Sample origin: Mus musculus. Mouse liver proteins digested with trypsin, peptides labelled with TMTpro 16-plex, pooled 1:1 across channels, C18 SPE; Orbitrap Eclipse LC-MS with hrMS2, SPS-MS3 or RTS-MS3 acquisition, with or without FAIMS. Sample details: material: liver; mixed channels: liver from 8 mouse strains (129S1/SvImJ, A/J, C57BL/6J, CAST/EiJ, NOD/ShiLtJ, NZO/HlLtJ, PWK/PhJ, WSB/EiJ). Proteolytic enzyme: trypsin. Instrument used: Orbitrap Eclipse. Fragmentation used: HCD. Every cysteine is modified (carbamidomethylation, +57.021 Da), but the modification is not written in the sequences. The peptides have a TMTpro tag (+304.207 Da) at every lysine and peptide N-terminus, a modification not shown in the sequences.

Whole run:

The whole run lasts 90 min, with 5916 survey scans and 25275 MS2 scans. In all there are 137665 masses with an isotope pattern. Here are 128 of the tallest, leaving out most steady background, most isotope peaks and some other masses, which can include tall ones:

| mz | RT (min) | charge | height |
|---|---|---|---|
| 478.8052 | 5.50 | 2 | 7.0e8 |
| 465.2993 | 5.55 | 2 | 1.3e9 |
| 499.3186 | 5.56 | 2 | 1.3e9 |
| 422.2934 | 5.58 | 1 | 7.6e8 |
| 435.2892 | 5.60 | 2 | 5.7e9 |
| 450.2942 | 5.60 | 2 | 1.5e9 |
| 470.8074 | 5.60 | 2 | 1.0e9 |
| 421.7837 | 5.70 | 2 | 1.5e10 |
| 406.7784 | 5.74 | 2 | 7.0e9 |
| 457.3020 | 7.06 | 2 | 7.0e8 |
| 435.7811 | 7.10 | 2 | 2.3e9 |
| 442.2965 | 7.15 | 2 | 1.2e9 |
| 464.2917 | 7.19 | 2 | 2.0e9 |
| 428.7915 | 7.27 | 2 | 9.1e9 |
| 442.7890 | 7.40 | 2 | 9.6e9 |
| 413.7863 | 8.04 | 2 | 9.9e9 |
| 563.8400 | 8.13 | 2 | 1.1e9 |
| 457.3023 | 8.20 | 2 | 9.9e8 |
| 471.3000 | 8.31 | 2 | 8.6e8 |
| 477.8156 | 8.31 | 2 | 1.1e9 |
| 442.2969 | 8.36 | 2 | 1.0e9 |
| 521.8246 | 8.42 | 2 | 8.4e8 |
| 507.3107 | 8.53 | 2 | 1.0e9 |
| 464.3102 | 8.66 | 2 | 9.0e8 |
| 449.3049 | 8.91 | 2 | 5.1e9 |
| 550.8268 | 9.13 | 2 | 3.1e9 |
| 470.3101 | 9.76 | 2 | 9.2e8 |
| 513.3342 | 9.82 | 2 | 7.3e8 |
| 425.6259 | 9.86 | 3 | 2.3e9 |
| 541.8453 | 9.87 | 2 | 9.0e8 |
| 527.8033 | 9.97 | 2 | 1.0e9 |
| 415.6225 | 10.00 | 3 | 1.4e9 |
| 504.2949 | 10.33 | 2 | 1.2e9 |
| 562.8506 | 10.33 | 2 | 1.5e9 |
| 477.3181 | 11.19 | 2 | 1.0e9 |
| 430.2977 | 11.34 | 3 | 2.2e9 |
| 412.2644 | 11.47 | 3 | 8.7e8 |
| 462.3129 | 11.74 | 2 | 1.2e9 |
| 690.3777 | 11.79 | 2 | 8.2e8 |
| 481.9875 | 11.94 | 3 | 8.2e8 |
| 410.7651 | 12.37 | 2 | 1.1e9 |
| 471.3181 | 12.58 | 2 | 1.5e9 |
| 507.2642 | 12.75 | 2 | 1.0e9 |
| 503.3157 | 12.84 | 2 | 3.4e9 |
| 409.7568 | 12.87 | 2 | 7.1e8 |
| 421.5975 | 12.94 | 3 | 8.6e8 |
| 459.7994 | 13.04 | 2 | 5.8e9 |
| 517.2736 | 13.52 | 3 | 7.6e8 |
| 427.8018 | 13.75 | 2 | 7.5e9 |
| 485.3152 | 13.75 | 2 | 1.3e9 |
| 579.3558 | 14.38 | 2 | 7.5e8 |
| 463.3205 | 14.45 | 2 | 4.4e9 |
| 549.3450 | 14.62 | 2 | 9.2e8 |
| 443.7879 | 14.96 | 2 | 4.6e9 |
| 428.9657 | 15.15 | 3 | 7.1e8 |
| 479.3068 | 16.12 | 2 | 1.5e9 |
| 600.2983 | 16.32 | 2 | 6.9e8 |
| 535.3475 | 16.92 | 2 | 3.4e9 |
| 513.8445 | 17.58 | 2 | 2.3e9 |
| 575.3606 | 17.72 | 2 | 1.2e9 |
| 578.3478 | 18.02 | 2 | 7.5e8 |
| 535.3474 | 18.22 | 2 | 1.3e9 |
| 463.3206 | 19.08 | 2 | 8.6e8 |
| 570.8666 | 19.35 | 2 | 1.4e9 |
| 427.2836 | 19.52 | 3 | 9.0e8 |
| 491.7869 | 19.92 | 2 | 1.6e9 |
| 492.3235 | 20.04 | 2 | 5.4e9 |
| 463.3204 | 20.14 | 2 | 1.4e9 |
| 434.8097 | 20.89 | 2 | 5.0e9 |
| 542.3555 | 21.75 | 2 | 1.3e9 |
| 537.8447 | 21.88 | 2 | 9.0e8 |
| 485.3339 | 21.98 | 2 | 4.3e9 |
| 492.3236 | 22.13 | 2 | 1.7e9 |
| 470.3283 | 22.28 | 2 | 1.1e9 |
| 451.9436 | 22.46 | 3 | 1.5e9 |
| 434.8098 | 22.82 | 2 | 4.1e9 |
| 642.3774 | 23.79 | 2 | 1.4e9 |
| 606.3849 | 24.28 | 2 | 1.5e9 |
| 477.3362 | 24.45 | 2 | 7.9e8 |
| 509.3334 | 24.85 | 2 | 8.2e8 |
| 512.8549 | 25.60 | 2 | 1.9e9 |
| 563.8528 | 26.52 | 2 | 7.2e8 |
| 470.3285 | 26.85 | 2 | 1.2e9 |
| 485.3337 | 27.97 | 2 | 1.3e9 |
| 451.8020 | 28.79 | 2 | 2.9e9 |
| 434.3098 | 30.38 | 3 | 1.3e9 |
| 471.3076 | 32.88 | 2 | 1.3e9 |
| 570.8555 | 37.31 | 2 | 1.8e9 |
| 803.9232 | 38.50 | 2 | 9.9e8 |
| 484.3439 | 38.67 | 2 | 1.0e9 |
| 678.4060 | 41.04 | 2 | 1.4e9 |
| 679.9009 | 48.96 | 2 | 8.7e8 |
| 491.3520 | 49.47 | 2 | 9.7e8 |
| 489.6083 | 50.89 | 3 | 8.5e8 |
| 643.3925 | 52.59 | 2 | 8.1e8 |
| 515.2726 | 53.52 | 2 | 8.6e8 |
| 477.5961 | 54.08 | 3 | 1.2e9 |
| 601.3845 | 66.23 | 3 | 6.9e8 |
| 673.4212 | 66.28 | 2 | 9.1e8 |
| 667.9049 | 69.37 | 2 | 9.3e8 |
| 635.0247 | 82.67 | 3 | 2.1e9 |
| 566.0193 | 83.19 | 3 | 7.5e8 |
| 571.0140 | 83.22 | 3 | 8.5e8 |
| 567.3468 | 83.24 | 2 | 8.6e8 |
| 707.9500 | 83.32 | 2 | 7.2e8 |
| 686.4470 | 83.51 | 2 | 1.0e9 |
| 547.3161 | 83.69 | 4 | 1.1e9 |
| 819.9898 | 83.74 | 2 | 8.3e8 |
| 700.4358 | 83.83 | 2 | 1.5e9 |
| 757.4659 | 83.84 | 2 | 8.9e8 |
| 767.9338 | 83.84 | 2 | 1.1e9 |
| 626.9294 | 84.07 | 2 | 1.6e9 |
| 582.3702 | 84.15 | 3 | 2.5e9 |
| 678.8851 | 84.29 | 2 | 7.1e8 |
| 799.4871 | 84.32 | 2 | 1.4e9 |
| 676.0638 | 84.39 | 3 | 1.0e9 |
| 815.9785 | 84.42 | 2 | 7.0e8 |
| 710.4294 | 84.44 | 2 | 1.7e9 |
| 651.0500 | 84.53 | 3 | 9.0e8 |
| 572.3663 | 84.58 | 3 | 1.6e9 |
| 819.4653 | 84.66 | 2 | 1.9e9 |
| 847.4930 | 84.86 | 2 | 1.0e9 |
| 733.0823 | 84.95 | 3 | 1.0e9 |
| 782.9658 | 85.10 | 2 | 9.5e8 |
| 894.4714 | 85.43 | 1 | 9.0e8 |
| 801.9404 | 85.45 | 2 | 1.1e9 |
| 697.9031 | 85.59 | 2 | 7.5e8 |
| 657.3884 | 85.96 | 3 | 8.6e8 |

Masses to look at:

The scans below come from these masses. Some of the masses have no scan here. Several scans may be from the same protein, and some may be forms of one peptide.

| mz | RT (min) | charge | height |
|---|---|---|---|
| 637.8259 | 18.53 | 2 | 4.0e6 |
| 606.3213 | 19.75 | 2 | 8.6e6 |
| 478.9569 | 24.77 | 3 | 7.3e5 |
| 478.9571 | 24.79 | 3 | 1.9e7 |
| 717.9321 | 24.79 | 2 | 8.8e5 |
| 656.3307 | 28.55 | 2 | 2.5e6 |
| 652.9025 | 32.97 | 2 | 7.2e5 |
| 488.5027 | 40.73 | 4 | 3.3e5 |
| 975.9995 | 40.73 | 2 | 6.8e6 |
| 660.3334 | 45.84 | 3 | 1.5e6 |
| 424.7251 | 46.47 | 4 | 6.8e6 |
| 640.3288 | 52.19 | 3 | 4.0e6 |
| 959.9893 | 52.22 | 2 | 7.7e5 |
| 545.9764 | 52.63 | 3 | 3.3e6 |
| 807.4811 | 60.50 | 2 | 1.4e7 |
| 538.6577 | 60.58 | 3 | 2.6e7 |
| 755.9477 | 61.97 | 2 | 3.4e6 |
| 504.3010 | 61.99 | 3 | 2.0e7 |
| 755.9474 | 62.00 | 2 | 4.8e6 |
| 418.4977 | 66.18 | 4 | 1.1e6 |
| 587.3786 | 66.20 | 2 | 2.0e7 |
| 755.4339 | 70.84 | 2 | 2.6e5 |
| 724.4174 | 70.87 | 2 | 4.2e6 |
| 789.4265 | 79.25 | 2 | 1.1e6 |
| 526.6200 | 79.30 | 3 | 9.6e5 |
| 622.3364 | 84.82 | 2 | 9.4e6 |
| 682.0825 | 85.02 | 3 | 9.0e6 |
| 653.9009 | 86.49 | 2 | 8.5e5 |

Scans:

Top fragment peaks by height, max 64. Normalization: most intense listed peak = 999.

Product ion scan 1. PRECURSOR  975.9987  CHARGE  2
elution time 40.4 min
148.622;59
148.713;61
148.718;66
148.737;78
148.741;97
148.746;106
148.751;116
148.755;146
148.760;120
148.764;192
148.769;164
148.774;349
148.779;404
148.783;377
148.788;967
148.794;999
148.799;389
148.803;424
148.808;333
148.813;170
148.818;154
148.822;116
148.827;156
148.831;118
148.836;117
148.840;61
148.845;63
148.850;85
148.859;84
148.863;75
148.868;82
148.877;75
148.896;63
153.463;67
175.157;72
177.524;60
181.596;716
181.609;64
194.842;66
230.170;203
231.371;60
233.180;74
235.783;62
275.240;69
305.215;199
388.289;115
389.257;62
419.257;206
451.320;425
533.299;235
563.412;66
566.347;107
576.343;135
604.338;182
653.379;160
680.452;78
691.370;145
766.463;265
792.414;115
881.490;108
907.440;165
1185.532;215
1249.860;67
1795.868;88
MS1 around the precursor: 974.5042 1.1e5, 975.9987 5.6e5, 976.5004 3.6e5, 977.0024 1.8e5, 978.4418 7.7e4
Assignment: NNASTDYDLSDK 99%
From: Large ribosomal subunit protein uL3 (Rpl3, P27659)
Peak annotations: whole tag = 305.215 | b1 = 419.257 | y1 = 451.320 | b2 = 533.299 | y2 = 566.347 | a3 = 576.343 | b3 = 604.338 | y3 = 653.379 | b4 = 691.370 | y4 = 766.463 | b5 = 792.414 | y5 = 881.490 | b6 = 907.440 | b8 = 1185.532

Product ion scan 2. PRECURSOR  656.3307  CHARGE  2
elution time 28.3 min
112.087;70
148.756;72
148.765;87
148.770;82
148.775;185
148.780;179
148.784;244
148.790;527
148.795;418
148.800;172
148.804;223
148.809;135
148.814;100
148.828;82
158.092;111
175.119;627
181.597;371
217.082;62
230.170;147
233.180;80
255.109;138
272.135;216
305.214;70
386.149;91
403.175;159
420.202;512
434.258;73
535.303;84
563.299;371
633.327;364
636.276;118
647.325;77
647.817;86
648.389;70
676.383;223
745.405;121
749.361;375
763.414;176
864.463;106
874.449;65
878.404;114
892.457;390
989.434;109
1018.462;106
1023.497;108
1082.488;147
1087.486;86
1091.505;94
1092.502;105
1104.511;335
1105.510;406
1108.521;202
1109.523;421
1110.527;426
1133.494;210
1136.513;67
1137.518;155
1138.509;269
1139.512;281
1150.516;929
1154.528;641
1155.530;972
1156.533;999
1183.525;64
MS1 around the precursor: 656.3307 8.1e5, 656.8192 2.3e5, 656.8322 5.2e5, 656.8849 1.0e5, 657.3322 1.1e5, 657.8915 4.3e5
Assignment: T[+27.9949]EISEMNR 90%
From: Keratin, type II cytoskeletal 8 (Krt8, P11679) (or a close relative)
Peak annotations: Imm-R-17 = 112.087 | y1-17 = 158.092 | y1 = 175.119 | y2-17 = 272.135 | whole tag = 305.214 | y3-17 = 403.175 | y3 = 420.202 | b1 = 434.258 | a2 = 535.303 | b2 = 563.299 | y5 = 636.276 | precursor-18^2+ = 647.325 | precursor-17^2+ = 647.817 | a3 = 648.389 | b3 = 676.383 | b4-18 = 745.405 | y6 = 749.361 | b4 = 763.414 | a5 = 864.463 | b5-18 = 874.449 | y7 = 878.404 | b5 = 892.457 | b6 = 1023.497

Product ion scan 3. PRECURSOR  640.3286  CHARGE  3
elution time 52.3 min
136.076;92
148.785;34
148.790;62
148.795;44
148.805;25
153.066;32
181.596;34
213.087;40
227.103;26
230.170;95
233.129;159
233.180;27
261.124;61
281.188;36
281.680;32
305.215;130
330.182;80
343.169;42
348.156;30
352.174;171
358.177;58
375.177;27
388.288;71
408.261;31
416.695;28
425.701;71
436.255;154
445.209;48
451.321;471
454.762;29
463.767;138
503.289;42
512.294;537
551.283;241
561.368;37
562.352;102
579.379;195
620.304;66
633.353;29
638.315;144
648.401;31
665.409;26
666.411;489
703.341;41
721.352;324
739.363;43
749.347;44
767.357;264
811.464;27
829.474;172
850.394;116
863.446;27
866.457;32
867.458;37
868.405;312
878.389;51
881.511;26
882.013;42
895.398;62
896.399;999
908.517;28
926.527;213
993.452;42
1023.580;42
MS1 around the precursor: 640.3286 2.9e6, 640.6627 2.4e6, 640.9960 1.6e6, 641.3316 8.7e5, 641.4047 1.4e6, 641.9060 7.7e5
Assignment: MDST[+27.9949]EPPYSQK 85%
From: Elongation factor 1-alpha 1 (Eef1a1, P10126)
Peak annotations: Imm-Y = 136.076 | internal EP = 227.103 | internal PY-28 = 233.129 | internal PY = 261.124 | y2-17^2+ = 281.680 | whole tag = 305.215 | internal PYS = 348.156 | internal PPY = 358.177 | a1 = 408.261 | b1 = 436.255 | internal PPYS = 445.209 | y1 = 451.321 | y5-18^2+ = 454.762 | y5^2+ = 463.767 | y6-18^2+ = 503.289 | y6^2+ = 512.294 | b2 = 551.283 | y2-18 = 561.368 | y2-17 = 562.352 | y2 = 579.379 | b3-18 = 620.304 | b3 = 638.315 | y3-18 = 648.401 | y3 = 666.411 | a4 = 739.363 | b4-18 = 749.347 | b4 = 767.357 | y4-18 = 811.464 | y4 = 829.474 | a5 = 868.405 | b5-18 = 878.389 | b5 = 896.399 | y5-18 = 908.517 | y5 = 926.527 | b6 = 993.452 | y6 = 1023.580

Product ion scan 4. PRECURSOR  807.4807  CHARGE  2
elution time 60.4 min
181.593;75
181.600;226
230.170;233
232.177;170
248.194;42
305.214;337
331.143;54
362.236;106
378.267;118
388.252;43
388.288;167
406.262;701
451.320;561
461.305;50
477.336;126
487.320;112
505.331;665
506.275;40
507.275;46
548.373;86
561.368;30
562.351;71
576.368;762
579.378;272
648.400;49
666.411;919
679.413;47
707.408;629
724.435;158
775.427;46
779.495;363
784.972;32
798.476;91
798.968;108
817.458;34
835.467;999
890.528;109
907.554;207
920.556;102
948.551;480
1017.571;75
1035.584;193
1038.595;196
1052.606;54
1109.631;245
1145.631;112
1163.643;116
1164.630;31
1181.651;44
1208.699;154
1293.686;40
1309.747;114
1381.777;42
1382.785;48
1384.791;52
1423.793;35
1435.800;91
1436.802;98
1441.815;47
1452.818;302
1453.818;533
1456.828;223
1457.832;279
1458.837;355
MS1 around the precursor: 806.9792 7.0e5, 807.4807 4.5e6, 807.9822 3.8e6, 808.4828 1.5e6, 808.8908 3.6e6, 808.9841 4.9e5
Assignment: TVAMQISQK 99%
From: Aldehyde dehydrogenase, cytosolic 1 (Aldh1a7, O35945)
Peak annotations: whole tag = 305.214 | internal AMQ = 331.143 | a1 = 378.267 | b1 = 406.262 | y1 = 451.320 | a2 = 477.336 | b2-18 = 487.320 | b2 = 505.331 | a3 = 548.373 | y2-18 = 561.368 | y2-17 = 562.351 | b3 = 576.368 | y2 = 579.378 | y3-18 = 648.400 | y3 = 666.411 | a4 = 679.413 | b4 = 707.408 | y4 = 779.495 | precursor-18^2+ = 798.476 | precursor-17^2+ = 798.968 | b5-18 = 817.458 | b5 = 835.467 | y5-17 = 890.528 | y5 = 907.554 | a6 = 920.556 | b6 = 948.551 | b7-18 = 1017.571 | b7 = 1035.584 | y6 = 1038.595 | y7 = 1109.631 | b8-18 = 1145.631 | b8 = 1163.643 | b8 isotope = 1164.630 | y8 = 1208.699

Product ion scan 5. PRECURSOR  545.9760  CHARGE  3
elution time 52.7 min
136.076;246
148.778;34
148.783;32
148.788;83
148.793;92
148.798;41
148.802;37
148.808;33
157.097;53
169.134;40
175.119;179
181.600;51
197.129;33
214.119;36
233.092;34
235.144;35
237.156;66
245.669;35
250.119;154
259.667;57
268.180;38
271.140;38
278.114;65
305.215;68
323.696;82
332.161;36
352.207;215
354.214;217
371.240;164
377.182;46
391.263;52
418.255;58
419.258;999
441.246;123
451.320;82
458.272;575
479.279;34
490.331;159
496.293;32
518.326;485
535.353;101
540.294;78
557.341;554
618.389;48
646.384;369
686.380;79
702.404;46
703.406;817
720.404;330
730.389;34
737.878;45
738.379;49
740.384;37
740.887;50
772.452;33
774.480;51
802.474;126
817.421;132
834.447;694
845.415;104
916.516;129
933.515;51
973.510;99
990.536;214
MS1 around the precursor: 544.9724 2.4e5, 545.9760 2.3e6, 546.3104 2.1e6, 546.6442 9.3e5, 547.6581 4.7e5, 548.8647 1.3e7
Assignment: NVQGVNYVSPVR 99%
From: Dipeptidyl peptidase 1 (Ctsc, P97821)
Peak annotations: Imm-Y = 136.076 | internal GV = 157.097 | internal PV-28 = 169.134 | y1 = 175.119 | internal PV = 197.129 | internal VN = 214.119 | internal NY-28 = 250.119 | internal GVN = 271.140 | internal NY = 278.114 | whole tag = 305.215 | y3-17 = 354.214 | y3 = 371.240 | internal VNY = 377.182 | a1 = 391.263 | b1 = 419.258 | y4-17 = 441.246 | y4 = 458.272 | a2 = 490.331 | b2 = 518.326 | y5 = 557.341 | a3 = 618.389 | b3 = 646.384 | b4-17 = 686.380 | b4 = 703.406 | y6 = 720.404 | a5 = 774.480 | b5 = 802.474 | y7-17 = 817.421 | y7 = 834.447 | b6 = 916.516 | y8 = 933.515 | y9-17 = 973.510 | y9 = 990.536

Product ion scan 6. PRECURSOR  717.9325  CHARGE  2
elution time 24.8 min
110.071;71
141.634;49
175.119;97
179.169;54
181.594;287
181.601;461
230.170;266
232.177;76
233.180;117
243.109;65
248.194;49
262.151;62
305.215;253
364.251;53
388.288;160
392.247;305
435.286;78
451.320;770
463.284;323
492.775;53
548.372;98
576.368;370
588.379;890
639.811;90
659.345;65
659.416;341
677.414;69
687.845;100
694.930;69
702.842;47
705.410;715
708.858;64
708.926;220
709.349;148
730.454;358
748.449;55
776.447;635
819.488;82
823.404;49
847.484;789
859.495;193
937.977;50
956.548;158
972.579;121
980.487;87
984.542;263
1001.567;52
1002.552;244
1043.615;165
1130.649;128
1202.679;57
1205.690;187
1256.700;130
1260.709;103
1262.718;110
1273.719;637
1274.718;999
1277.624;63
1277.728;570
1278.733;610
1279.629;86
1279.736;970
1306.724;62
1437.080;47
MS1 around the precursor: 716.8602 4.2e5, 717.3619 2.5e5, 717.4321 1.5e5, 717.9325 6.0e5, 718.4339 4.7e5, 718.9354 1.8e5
Assignment: SALEAAHK 99%
From: Alcohol dehydrogenase class-3 (Adh5, P28474)
Peak annotations: Imm-H = 110.071 | whole tag = 305.215 | a1 = 364.251 | b1 = 392.247 | a2 = 435.286 | y1 = 451.320 | b2 = 463.284 | b7^2+ = 492.775 | a3 = 548.372 | b3 = 576.368 | y2 = 588.379 | y3 = 659.416 | a4 = 677.414 | b4 = 705.410 | precursor-18^2+ = 708.926 | y4 = 730.454 | a5 = 748.449 | b5 = 776.447 | a6 = 819.488 | b6 = 847.484 | y5 = 859.495 | a7 = 956.548 | y6 = 972.579 | b7 = 984.542 | y7 = 1043.615

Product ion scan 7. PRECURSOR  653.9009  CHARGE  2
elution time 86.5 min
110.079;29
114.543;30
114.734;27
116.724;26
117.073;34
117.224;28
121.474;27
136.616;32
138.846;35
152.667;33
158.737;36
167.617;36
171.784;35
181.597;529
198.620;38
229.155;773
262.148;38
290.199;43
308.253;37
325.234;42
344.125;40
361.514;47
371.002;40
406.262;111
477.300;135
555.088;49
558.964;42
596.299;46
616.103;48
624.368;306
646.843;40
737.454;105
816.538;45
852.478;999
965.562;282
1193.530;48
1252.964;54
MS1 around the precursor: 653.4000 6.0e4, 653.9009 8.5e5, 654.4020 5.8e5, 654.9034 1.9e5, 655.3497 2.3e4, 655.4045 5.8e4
Assignment: TAFLDLLPL 99%
From: Peroxisomal acyl-coenzyme A oxidase 2 (Acox2, Q9QXD1)
Peak annotations: y2 = 229.155 | b1 = 406.262 | b2 = 477.300 | b3 = 624.368 | b4 = 737.454 | b5 = 852.478 | b6 = 965.562

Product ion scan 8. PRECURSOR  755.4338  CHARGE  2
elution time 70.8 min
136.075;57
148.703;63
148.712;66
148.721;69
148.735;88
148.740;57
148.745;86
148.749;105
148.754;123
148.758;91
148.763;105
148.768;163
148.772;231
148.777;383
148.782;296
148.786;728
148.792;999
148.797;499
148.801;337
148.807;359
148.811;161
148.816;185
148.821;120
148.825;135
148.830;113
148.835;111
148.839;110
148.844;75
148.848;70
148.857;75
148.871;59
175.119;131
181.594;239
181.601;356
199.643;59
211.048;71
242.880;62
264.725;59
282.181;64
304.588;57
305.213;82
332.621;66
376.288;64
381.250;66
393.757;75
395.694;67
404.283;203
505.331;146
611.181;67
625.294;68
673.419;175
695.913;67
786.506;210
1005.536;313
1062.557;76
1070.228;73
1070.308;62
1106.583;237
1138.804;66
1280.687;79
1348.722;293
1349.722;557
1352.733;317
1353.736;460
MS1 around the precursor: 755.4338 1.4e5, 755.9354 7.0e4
Assignment: VTPAIVAYSER 90%
From: Heat shock 70 kDa protein 14 (Hspa14, Q99M31)
Peak annotations: Imm-Y = 136.075 | y1 = 175.119 | whole tag = 305.213 | a1 = 376.288 | b1 = 404.283 | b2 = 505.331 | y5 = 625.294 | b4 = 673.419 | b5 = 786.506 | y9 = 1005.536 | y10 = 1106.583

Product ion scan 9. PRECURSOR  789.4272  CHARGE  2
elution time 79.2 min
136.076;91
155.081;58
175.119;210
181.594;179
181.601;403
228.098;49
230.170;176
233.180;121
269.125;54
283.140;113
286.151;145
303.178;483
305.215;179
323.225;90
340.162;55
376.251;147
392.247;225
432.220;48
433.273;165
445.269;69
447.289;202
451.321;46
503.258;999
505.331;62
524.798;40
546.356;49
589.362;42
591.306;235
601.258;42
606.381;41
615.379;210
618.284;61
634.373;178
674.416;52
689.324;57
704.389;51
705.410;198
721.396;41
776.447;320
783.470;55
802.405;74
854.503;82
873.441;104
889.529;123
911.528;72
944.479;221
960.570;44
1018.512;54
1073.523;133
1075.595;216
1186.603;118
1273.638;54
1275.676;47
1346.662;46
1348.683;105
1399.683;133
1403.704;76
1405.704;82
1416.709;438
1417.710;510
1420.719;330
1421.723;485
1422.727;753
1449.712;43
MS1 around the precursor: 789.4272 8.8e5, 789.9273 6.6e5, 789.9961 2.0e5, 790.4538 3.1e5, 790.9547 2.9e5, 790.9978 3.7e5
Assignment: SLEAAIADAEQR 99%
From: Keratin, type II cytoskeletal 8 (Krt8, P11679) (or a close relative)
Peak annotations: y1 = 175.119 | y2-17 = 286.151 | y2 = 303.178 | whole tag = 305.215 | b1 = 392.247 | y3 = 432.220 | y4 = 503.258 | b2 = 505.331 | y5-17 = 601.258 | a3 = 606.381 | y5 = 618.284 | b3 = 634.373 | y6 = 689.324 | b4 = 705.410 | b5 = 776.447 | y7 = 802.405 | y8 = 873.441 | b6 = 889.529 | y9 = 944.479 | b7 = 960.570 | y10 = 1073.523 | b8 = 1075.595 | y11 = 1186.603 | b10 = 1275.676

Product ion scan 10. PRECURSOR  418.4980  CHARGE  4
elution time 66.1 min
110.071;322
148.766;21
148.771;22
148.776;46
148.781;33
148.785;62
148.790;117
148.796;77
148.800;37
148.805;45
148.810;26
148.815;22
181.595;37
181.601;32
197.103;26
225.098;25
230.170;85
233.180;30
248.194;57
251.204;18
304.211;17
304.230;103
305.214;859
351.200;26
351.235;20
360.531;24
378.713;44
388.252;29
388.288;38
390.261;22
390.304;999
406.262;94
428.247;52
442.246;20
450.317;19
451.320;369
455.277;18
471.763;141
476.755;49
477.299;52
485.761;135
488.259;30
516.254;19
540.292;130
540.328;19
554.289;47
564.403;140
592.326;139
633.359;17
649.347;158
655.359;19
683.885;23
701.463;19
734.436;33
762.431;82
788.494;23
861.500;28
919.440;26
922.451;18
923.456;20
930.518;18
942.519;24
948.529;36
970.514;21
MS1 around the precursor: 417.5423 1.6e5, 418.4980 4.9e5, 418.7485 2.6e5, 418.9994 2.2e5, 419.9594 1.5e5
Assignment: unidentified

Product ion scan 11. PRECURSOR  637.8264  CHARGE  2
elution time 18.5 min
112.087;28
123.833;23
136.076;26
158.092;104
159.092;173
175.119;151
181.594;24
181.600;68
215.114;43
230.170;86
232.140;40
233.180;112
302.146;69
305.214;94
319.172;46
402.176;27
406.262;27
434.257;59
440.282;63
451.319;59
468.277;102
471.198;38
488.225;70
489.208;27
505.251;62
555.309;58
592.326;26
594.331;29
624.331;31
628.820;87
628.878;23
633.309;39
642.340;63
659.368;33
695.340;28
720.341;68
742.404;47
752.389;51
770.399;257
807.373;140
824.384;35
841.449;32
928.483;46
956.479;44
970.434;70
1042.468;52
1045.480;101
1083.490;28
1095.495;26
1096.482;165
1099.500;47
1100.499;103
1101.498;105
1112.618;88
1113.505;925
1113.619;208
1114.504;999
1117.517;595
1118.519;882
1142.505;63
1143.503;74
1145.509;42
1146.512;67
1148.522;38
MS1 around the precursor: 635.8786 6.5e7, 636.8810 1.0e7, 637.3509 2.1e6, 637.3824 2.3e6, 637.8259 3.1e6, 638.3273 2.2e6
Assignment: YSSQWSGR 99%
From: 3-oxo-5-alpha-steroid 4-dehydrogenase 1 (Srd5a1, Q68FF9)
Peak annotations: Imm-R-17 = 112.087 | Imm-Y = 136.076 | y1-17 = 158.092 | Imm-W = 159.092 | y1 = 175.119 | y2-17 = 215.114 | y2 = 232.140 | y3-17 = 302.146 | whole tag = 305.214 | y3 = 319.172 | internal SQW = 402.176 | a1 = 440.282 | b1 = 468.277 | y4-17 = 488.225 | internal SSQW = 489.208 | y4 = 505.251 | b2 = 555.309 | b3-18 = 624.331 | precursor-18^2+ = 628.820 | y5 = 633.309 | b3 = 642.340 | y6 = 720.341 | a4 = 742.404 | b4-18 = 752.389 | b4 = 770.399 | y7 = 807.373 | a5 = 928.483 | b5 = 956.479

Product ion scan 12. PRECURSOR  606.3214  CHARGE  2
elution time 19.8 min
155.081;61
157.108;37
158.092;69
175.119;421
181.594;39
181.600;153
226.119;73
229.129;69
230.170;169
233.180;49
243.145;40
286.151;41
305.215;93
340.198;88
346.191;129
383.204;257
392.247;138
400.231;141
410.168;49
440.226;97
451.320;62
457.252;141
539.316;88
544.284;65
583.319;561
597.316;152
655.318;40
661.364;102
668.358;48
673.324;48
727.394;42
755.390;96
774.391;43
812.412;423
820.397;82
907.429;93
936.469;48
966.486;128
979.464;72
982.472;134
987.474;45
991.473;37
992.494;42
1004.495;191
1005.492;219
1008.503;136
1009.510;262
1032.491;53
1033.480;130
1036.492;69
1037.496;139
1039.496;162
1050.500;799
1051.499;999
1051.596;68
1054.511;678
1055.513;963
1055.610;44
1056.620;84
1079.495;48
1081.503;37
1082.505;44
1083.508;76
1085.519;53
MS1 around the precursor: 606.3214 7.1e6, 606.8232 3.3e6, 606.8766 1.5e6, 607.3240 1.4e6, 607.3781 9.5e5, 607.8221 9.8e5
Assignment: SFT[+27.9949]SGPGAR 90%
From: Keratin, type II cytoskeletal 8 (Krt8, P11679) (or a close relative)
Peak annotations: y1-18 = 157.108 | y1-17 = 158.092 | y1 = 175.119 | internal PGA = 226.119 | y5^2+ = 229.129 | y3-17 = 286.151 | whole tag = 305.215 | y4-17 = 383.204 | b1 = 392.247 | y4 = 400.231 | y5-17 = 440.226 | y5 = 457.252 | b2 = 539.316 | y6 = 544.284 | precursor-18^2+ = 597.316 | y7-18 = 655.318 | b3 = 668.358 | y7 = 673.324 | a4 = 727.394 | b4 = 755.390 | b5 = 812.412 | y8 = 820.397 | b7 = 966.486

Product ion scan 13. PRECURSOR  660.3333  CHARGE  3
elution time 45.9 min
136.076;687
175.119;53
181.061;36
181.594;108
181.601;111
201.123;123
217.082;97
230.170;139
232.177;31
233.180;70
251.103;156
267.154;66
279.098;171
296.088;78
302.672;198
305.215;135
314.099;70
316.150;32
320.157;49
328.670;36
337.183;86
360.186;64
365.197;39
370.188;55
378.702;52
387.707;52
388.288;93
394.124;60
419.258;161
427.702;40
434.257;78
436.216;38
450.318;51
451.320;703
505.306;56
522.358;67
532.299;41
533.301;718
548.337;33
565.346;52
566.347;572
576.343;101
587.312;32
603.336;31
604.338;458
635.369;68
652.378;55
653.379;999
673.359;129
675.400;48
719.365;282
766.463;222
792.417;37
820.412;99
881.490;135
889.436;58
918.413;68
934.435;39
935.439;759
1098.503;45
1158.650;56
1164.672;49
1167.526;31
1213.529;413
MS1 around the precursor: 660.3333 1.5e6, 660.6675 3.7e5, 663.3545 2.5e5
Compared with scan 1, this peptide measures about 28.00 Da heavier. The peaks in common include scan 1's b1, b2, b3, y1, y2, y3, y4 and y5. Moved by the same mass: scan 1's b4 to 719.365, b5 to 820.412, b6 to 935.439, b8 to 1213.529.
Assignment: NNAS[+27.9949]TDYDLSDK 85%
From: Large ribosomal subunit protein uL3 (Rpl3, P27659)
Peak annotations: Imm-Y = 136.076 | internal LS = 201.123 | internal S[+27.9949]T = 217.082 | internal DY-28 = 251.103 | internal DY = 279.098 | whole tag = 305.215 | internal DLS = 316.150 | internal DYD = 394.124 | b1 = 419.258 | y1 = 451.320 | a2 = 505.306 | b2 = 533.301 | y2-18 = 548.337 | y2 = 566.347 | a3 = 576.343 | b3-17 = 587.312 | b3 = 604.338 | y3-18 = 635.369 | y3 = 653.379 | b4 = 719.365 | y4 = 766.463 | a5 = 792.417 | b5 = 820.412 | y5 = 881.490 | b6-17 = 918.413 | b6 = 935.439 | b7 = 1098.503 | b8 = 1213.529

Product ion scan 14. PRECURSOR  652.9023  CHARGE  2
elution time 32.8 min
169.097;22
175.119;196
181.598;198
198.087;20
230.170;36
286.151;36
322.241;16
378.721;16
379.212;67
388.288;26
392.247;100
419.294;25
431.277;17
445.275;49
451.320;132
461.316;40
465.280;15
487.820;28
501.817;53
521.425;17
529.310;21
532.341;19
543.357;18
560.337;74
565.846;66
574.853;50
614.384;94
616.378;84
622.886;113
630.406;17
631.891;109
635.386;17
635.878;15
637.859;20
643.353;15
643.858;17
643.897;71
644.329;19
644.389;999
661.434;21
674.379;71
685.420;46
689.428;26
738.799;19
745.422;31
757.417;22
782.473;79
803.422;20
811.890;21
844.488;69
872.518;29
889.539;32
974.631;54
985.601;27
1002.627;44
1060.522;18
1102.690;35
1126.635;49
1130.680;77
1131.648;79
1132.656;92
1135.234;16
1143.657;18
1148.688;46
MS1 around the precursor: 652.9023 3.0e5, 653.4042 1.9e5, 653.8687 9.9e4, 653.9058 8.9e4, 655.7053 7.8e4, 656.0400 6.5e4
Assignment: RVESLIQR 99%
From: Peroxisomal acyl-coenzyme A oxidase 2 (Acox2, Q9QXD1)
Peak annotations: y1 = 175.119 | y2-17 = 286.151 | b5^2+ = 445.275 | b1 = 461.316 | b6^2+ = 501.817 | b2-17 = 543.357 | b7^2+ = 565.846 | y5 = 616.378 | precursor-18^2+ = 643.897 | precursor-17^2+ = 644.389 | a3 = 661.434 | b3 = 689.428 | y6 = 745.422 | y7 = 844.488 | b5-17 = 872.518 | b5 = 889.539 | a6 = 974.631 | b6-17 = 985.601 | b6 = 1002.627 | a7 = 1102.690 | b7 = 1130.680

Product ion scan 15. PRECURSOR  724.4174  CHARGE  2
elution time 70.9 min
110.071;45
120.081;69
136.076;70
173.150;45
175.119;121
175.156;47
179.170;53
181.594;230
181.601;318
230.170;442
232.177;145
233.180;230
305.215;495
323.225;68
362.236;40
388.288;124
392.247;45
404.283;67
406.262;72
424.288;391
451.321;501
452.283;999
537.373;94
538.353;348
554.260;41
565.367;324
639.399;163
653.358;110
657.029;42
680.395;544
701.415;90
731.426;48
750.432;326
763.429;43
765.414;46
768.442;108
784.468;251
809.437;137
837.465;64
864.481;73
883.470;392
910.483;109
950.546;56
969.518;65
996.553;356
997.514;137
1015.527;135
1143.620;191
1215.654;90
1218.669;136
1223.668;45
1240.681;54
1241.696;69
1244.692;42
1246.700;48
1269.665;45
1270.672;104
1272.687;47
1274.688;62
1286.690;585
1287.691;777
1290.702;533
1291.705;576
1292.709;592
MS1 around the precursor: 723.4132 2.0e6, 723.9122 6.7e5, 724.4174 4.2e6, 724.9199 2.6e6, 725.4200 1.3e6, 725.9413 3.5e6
Assignment: FIDT[+27.9949]TSK 90%
From: Large ribosomal subunit protein uL3 (Rpl3, P27659) (or a close relative)
Peak annotations: Imm-F = 120.081 | whole tag = 305.215 | a1 = 424.288 | y1 = 451.321 | b1 = 452.283 | a2 = 537.373 | y2 = 538.353 | b2 = 565.367 | y3 = 639.399 | b3 = 680.395 | y4-18 = 750.432 | y4 = 768.442 | b4 = 809.437 | y5 = 883.470 | b5 = 910.483 | a6 = 969.518 | y6 = 996.553 | b6 = 997.514

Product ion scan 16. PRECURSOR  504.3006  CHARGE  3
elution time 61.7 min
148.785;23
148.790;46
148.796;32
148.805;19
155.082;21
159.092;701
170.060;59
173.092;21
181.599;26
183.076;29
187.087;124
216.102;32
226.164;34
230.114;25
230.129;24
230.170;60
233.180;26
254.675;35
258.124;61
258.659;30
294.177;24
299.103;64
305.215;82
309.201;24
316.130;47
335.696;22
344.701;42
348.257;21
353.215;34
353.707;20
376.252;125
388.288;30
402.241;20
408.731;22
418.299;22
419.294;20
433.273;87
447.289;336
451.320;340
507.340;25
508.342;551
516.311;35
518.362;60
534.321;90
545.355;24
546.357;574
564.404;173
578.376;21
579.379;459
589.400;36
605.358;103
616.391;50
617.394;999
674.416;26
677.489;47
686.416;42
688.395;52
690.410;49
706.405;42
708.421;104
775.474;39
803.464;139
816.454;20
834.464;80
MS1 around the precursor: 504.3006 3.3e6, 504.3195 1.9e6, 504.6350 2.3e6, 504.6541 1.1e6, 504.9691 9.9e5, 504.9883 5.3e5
Assignment: AAVAWEAGK 99%
From: Alcohol dehydrogenase class-3 (Adh5, P28474)
Peak annotations: Imm-W = 159.092 | y1^2+ = 226.164 | internal AW-28 = 230.129 | y2^2+ = 254.675 | internal AW = 258.124 | whole tag = 305.215 | internal WE = 316.130 | a1 = 348.257 | b1 = 376.252 | a2 = 419.294 | b2 = 447.289 | y1 = 451.320 | y2 = 508.342 | a3 = 518.362 | b3 = 546.357 | y3 = 579.379 | a4 = 589.400 | b4 = 617.394 | y4-18 = 690.410 | y4 = 708.421

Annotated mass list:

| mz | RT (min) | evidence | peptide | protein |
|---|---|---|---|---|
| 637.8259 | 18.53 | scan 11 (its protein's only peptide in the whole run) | YSSQWSGR | Srd5a1 (rests on one peptide) |
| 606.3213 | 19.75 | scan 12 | SFT[+27.9949]SGPGAR | Krt8 (or a close relative) |
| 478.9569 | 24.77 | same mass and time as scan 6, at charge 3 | SALEAAHK | Adh5 |
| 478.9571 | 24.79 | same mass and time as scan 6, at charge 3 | SALEAAHK | Adh5 |
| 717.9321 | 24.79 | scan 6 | SALEAAHK | Adh5 |
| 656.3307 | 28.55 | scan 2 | T[+27.9949]EISEMNR | Krt8 (or a close relative) |
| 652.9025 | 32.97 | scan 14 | RVESLIQR | Acox2 |
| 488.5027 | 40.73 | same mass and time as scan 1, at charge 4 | NNASTDYDLSDK | Rpl3 |
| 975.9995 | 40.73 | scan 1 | NNASTDYDLSDK | Rpl3 |
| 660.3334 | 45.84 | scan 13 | NNAS[+27.9949]TDYDLSDK | Rpl3 |
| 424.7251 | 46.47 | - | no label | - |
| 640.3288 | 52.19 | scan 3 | MDST[+27.9949]EPPYSQK | Eef1a1 |
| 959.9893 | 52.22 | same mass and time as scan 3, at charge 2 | MDST[+27.9949]EPPYSQK | Eef1a1 |
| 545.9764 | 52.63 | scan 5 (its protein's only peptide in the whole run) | NVQGVNYVSPVR | Ctsc (rests on one peptide) |
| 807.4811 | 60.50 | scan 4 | TVAMQISQK | Aldh1a7 |
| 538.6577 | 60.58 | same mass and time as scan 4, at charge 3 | TVAMQISQK | Aldh1a7 |
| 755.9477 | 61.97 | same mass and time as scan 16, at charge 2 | AAVAWEAGK | Adh5 |
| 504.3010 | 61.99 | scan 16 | AAVAWEAGK | Adh5 |
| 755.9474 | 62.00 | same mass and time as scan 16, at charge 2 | AAVAWEAGK | Adh5 |
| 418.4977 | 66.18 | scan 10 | no label | - |
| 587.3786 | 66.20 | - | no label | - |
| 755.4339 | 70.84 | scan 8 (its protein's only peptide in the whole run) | VTPAIVAYSER | Hspa14 (rests on one peptide) |
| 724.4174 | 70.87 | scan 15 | FIDT[+27.9949]TSK | Rpl3 (or a close relative) |
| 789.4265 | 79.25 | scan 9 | SLEAAIADAEQR | Krt8 (or a close relative) |
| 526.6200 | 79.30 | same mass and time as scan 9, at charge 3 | SLEAAIADAEQR | Krt8 (or a close relative) |
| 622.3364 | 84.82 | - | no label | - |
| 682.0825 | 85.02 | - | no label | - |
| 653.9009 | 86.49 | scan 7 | TAFLDLLPL | Acox2 |

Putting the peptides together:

- Scans 1, 13 and 15: 2 peptides of Large ribosomal subunit protein uL3 (Rpl3, P27659). These scans cover residues 301-312 and 367-373 of its 403 residues. 1 of the peptides could also come from a close relative.
- Scans 2, 9 and 12: 3 peptides of Keratin, type II cytoskeletal 8 (Krt8, P11679). These scans cover residues 24-32, 311-318 and 336-347 of its 490 residues.
- Scans 6 and 16: 2 peptides of Alcohol dehydrogenase class-3 (Adh5, P28474). These scans cover residues 10-18 and 277-284 of its 374 residues.
- Scans 7 and 14: 2 peptides of Peroxisomal acyl-coenzyme A oxidase 2 (Acox2, Q9QXD1). These scans cover residues 52-59 and 607-615 of its 681 residues.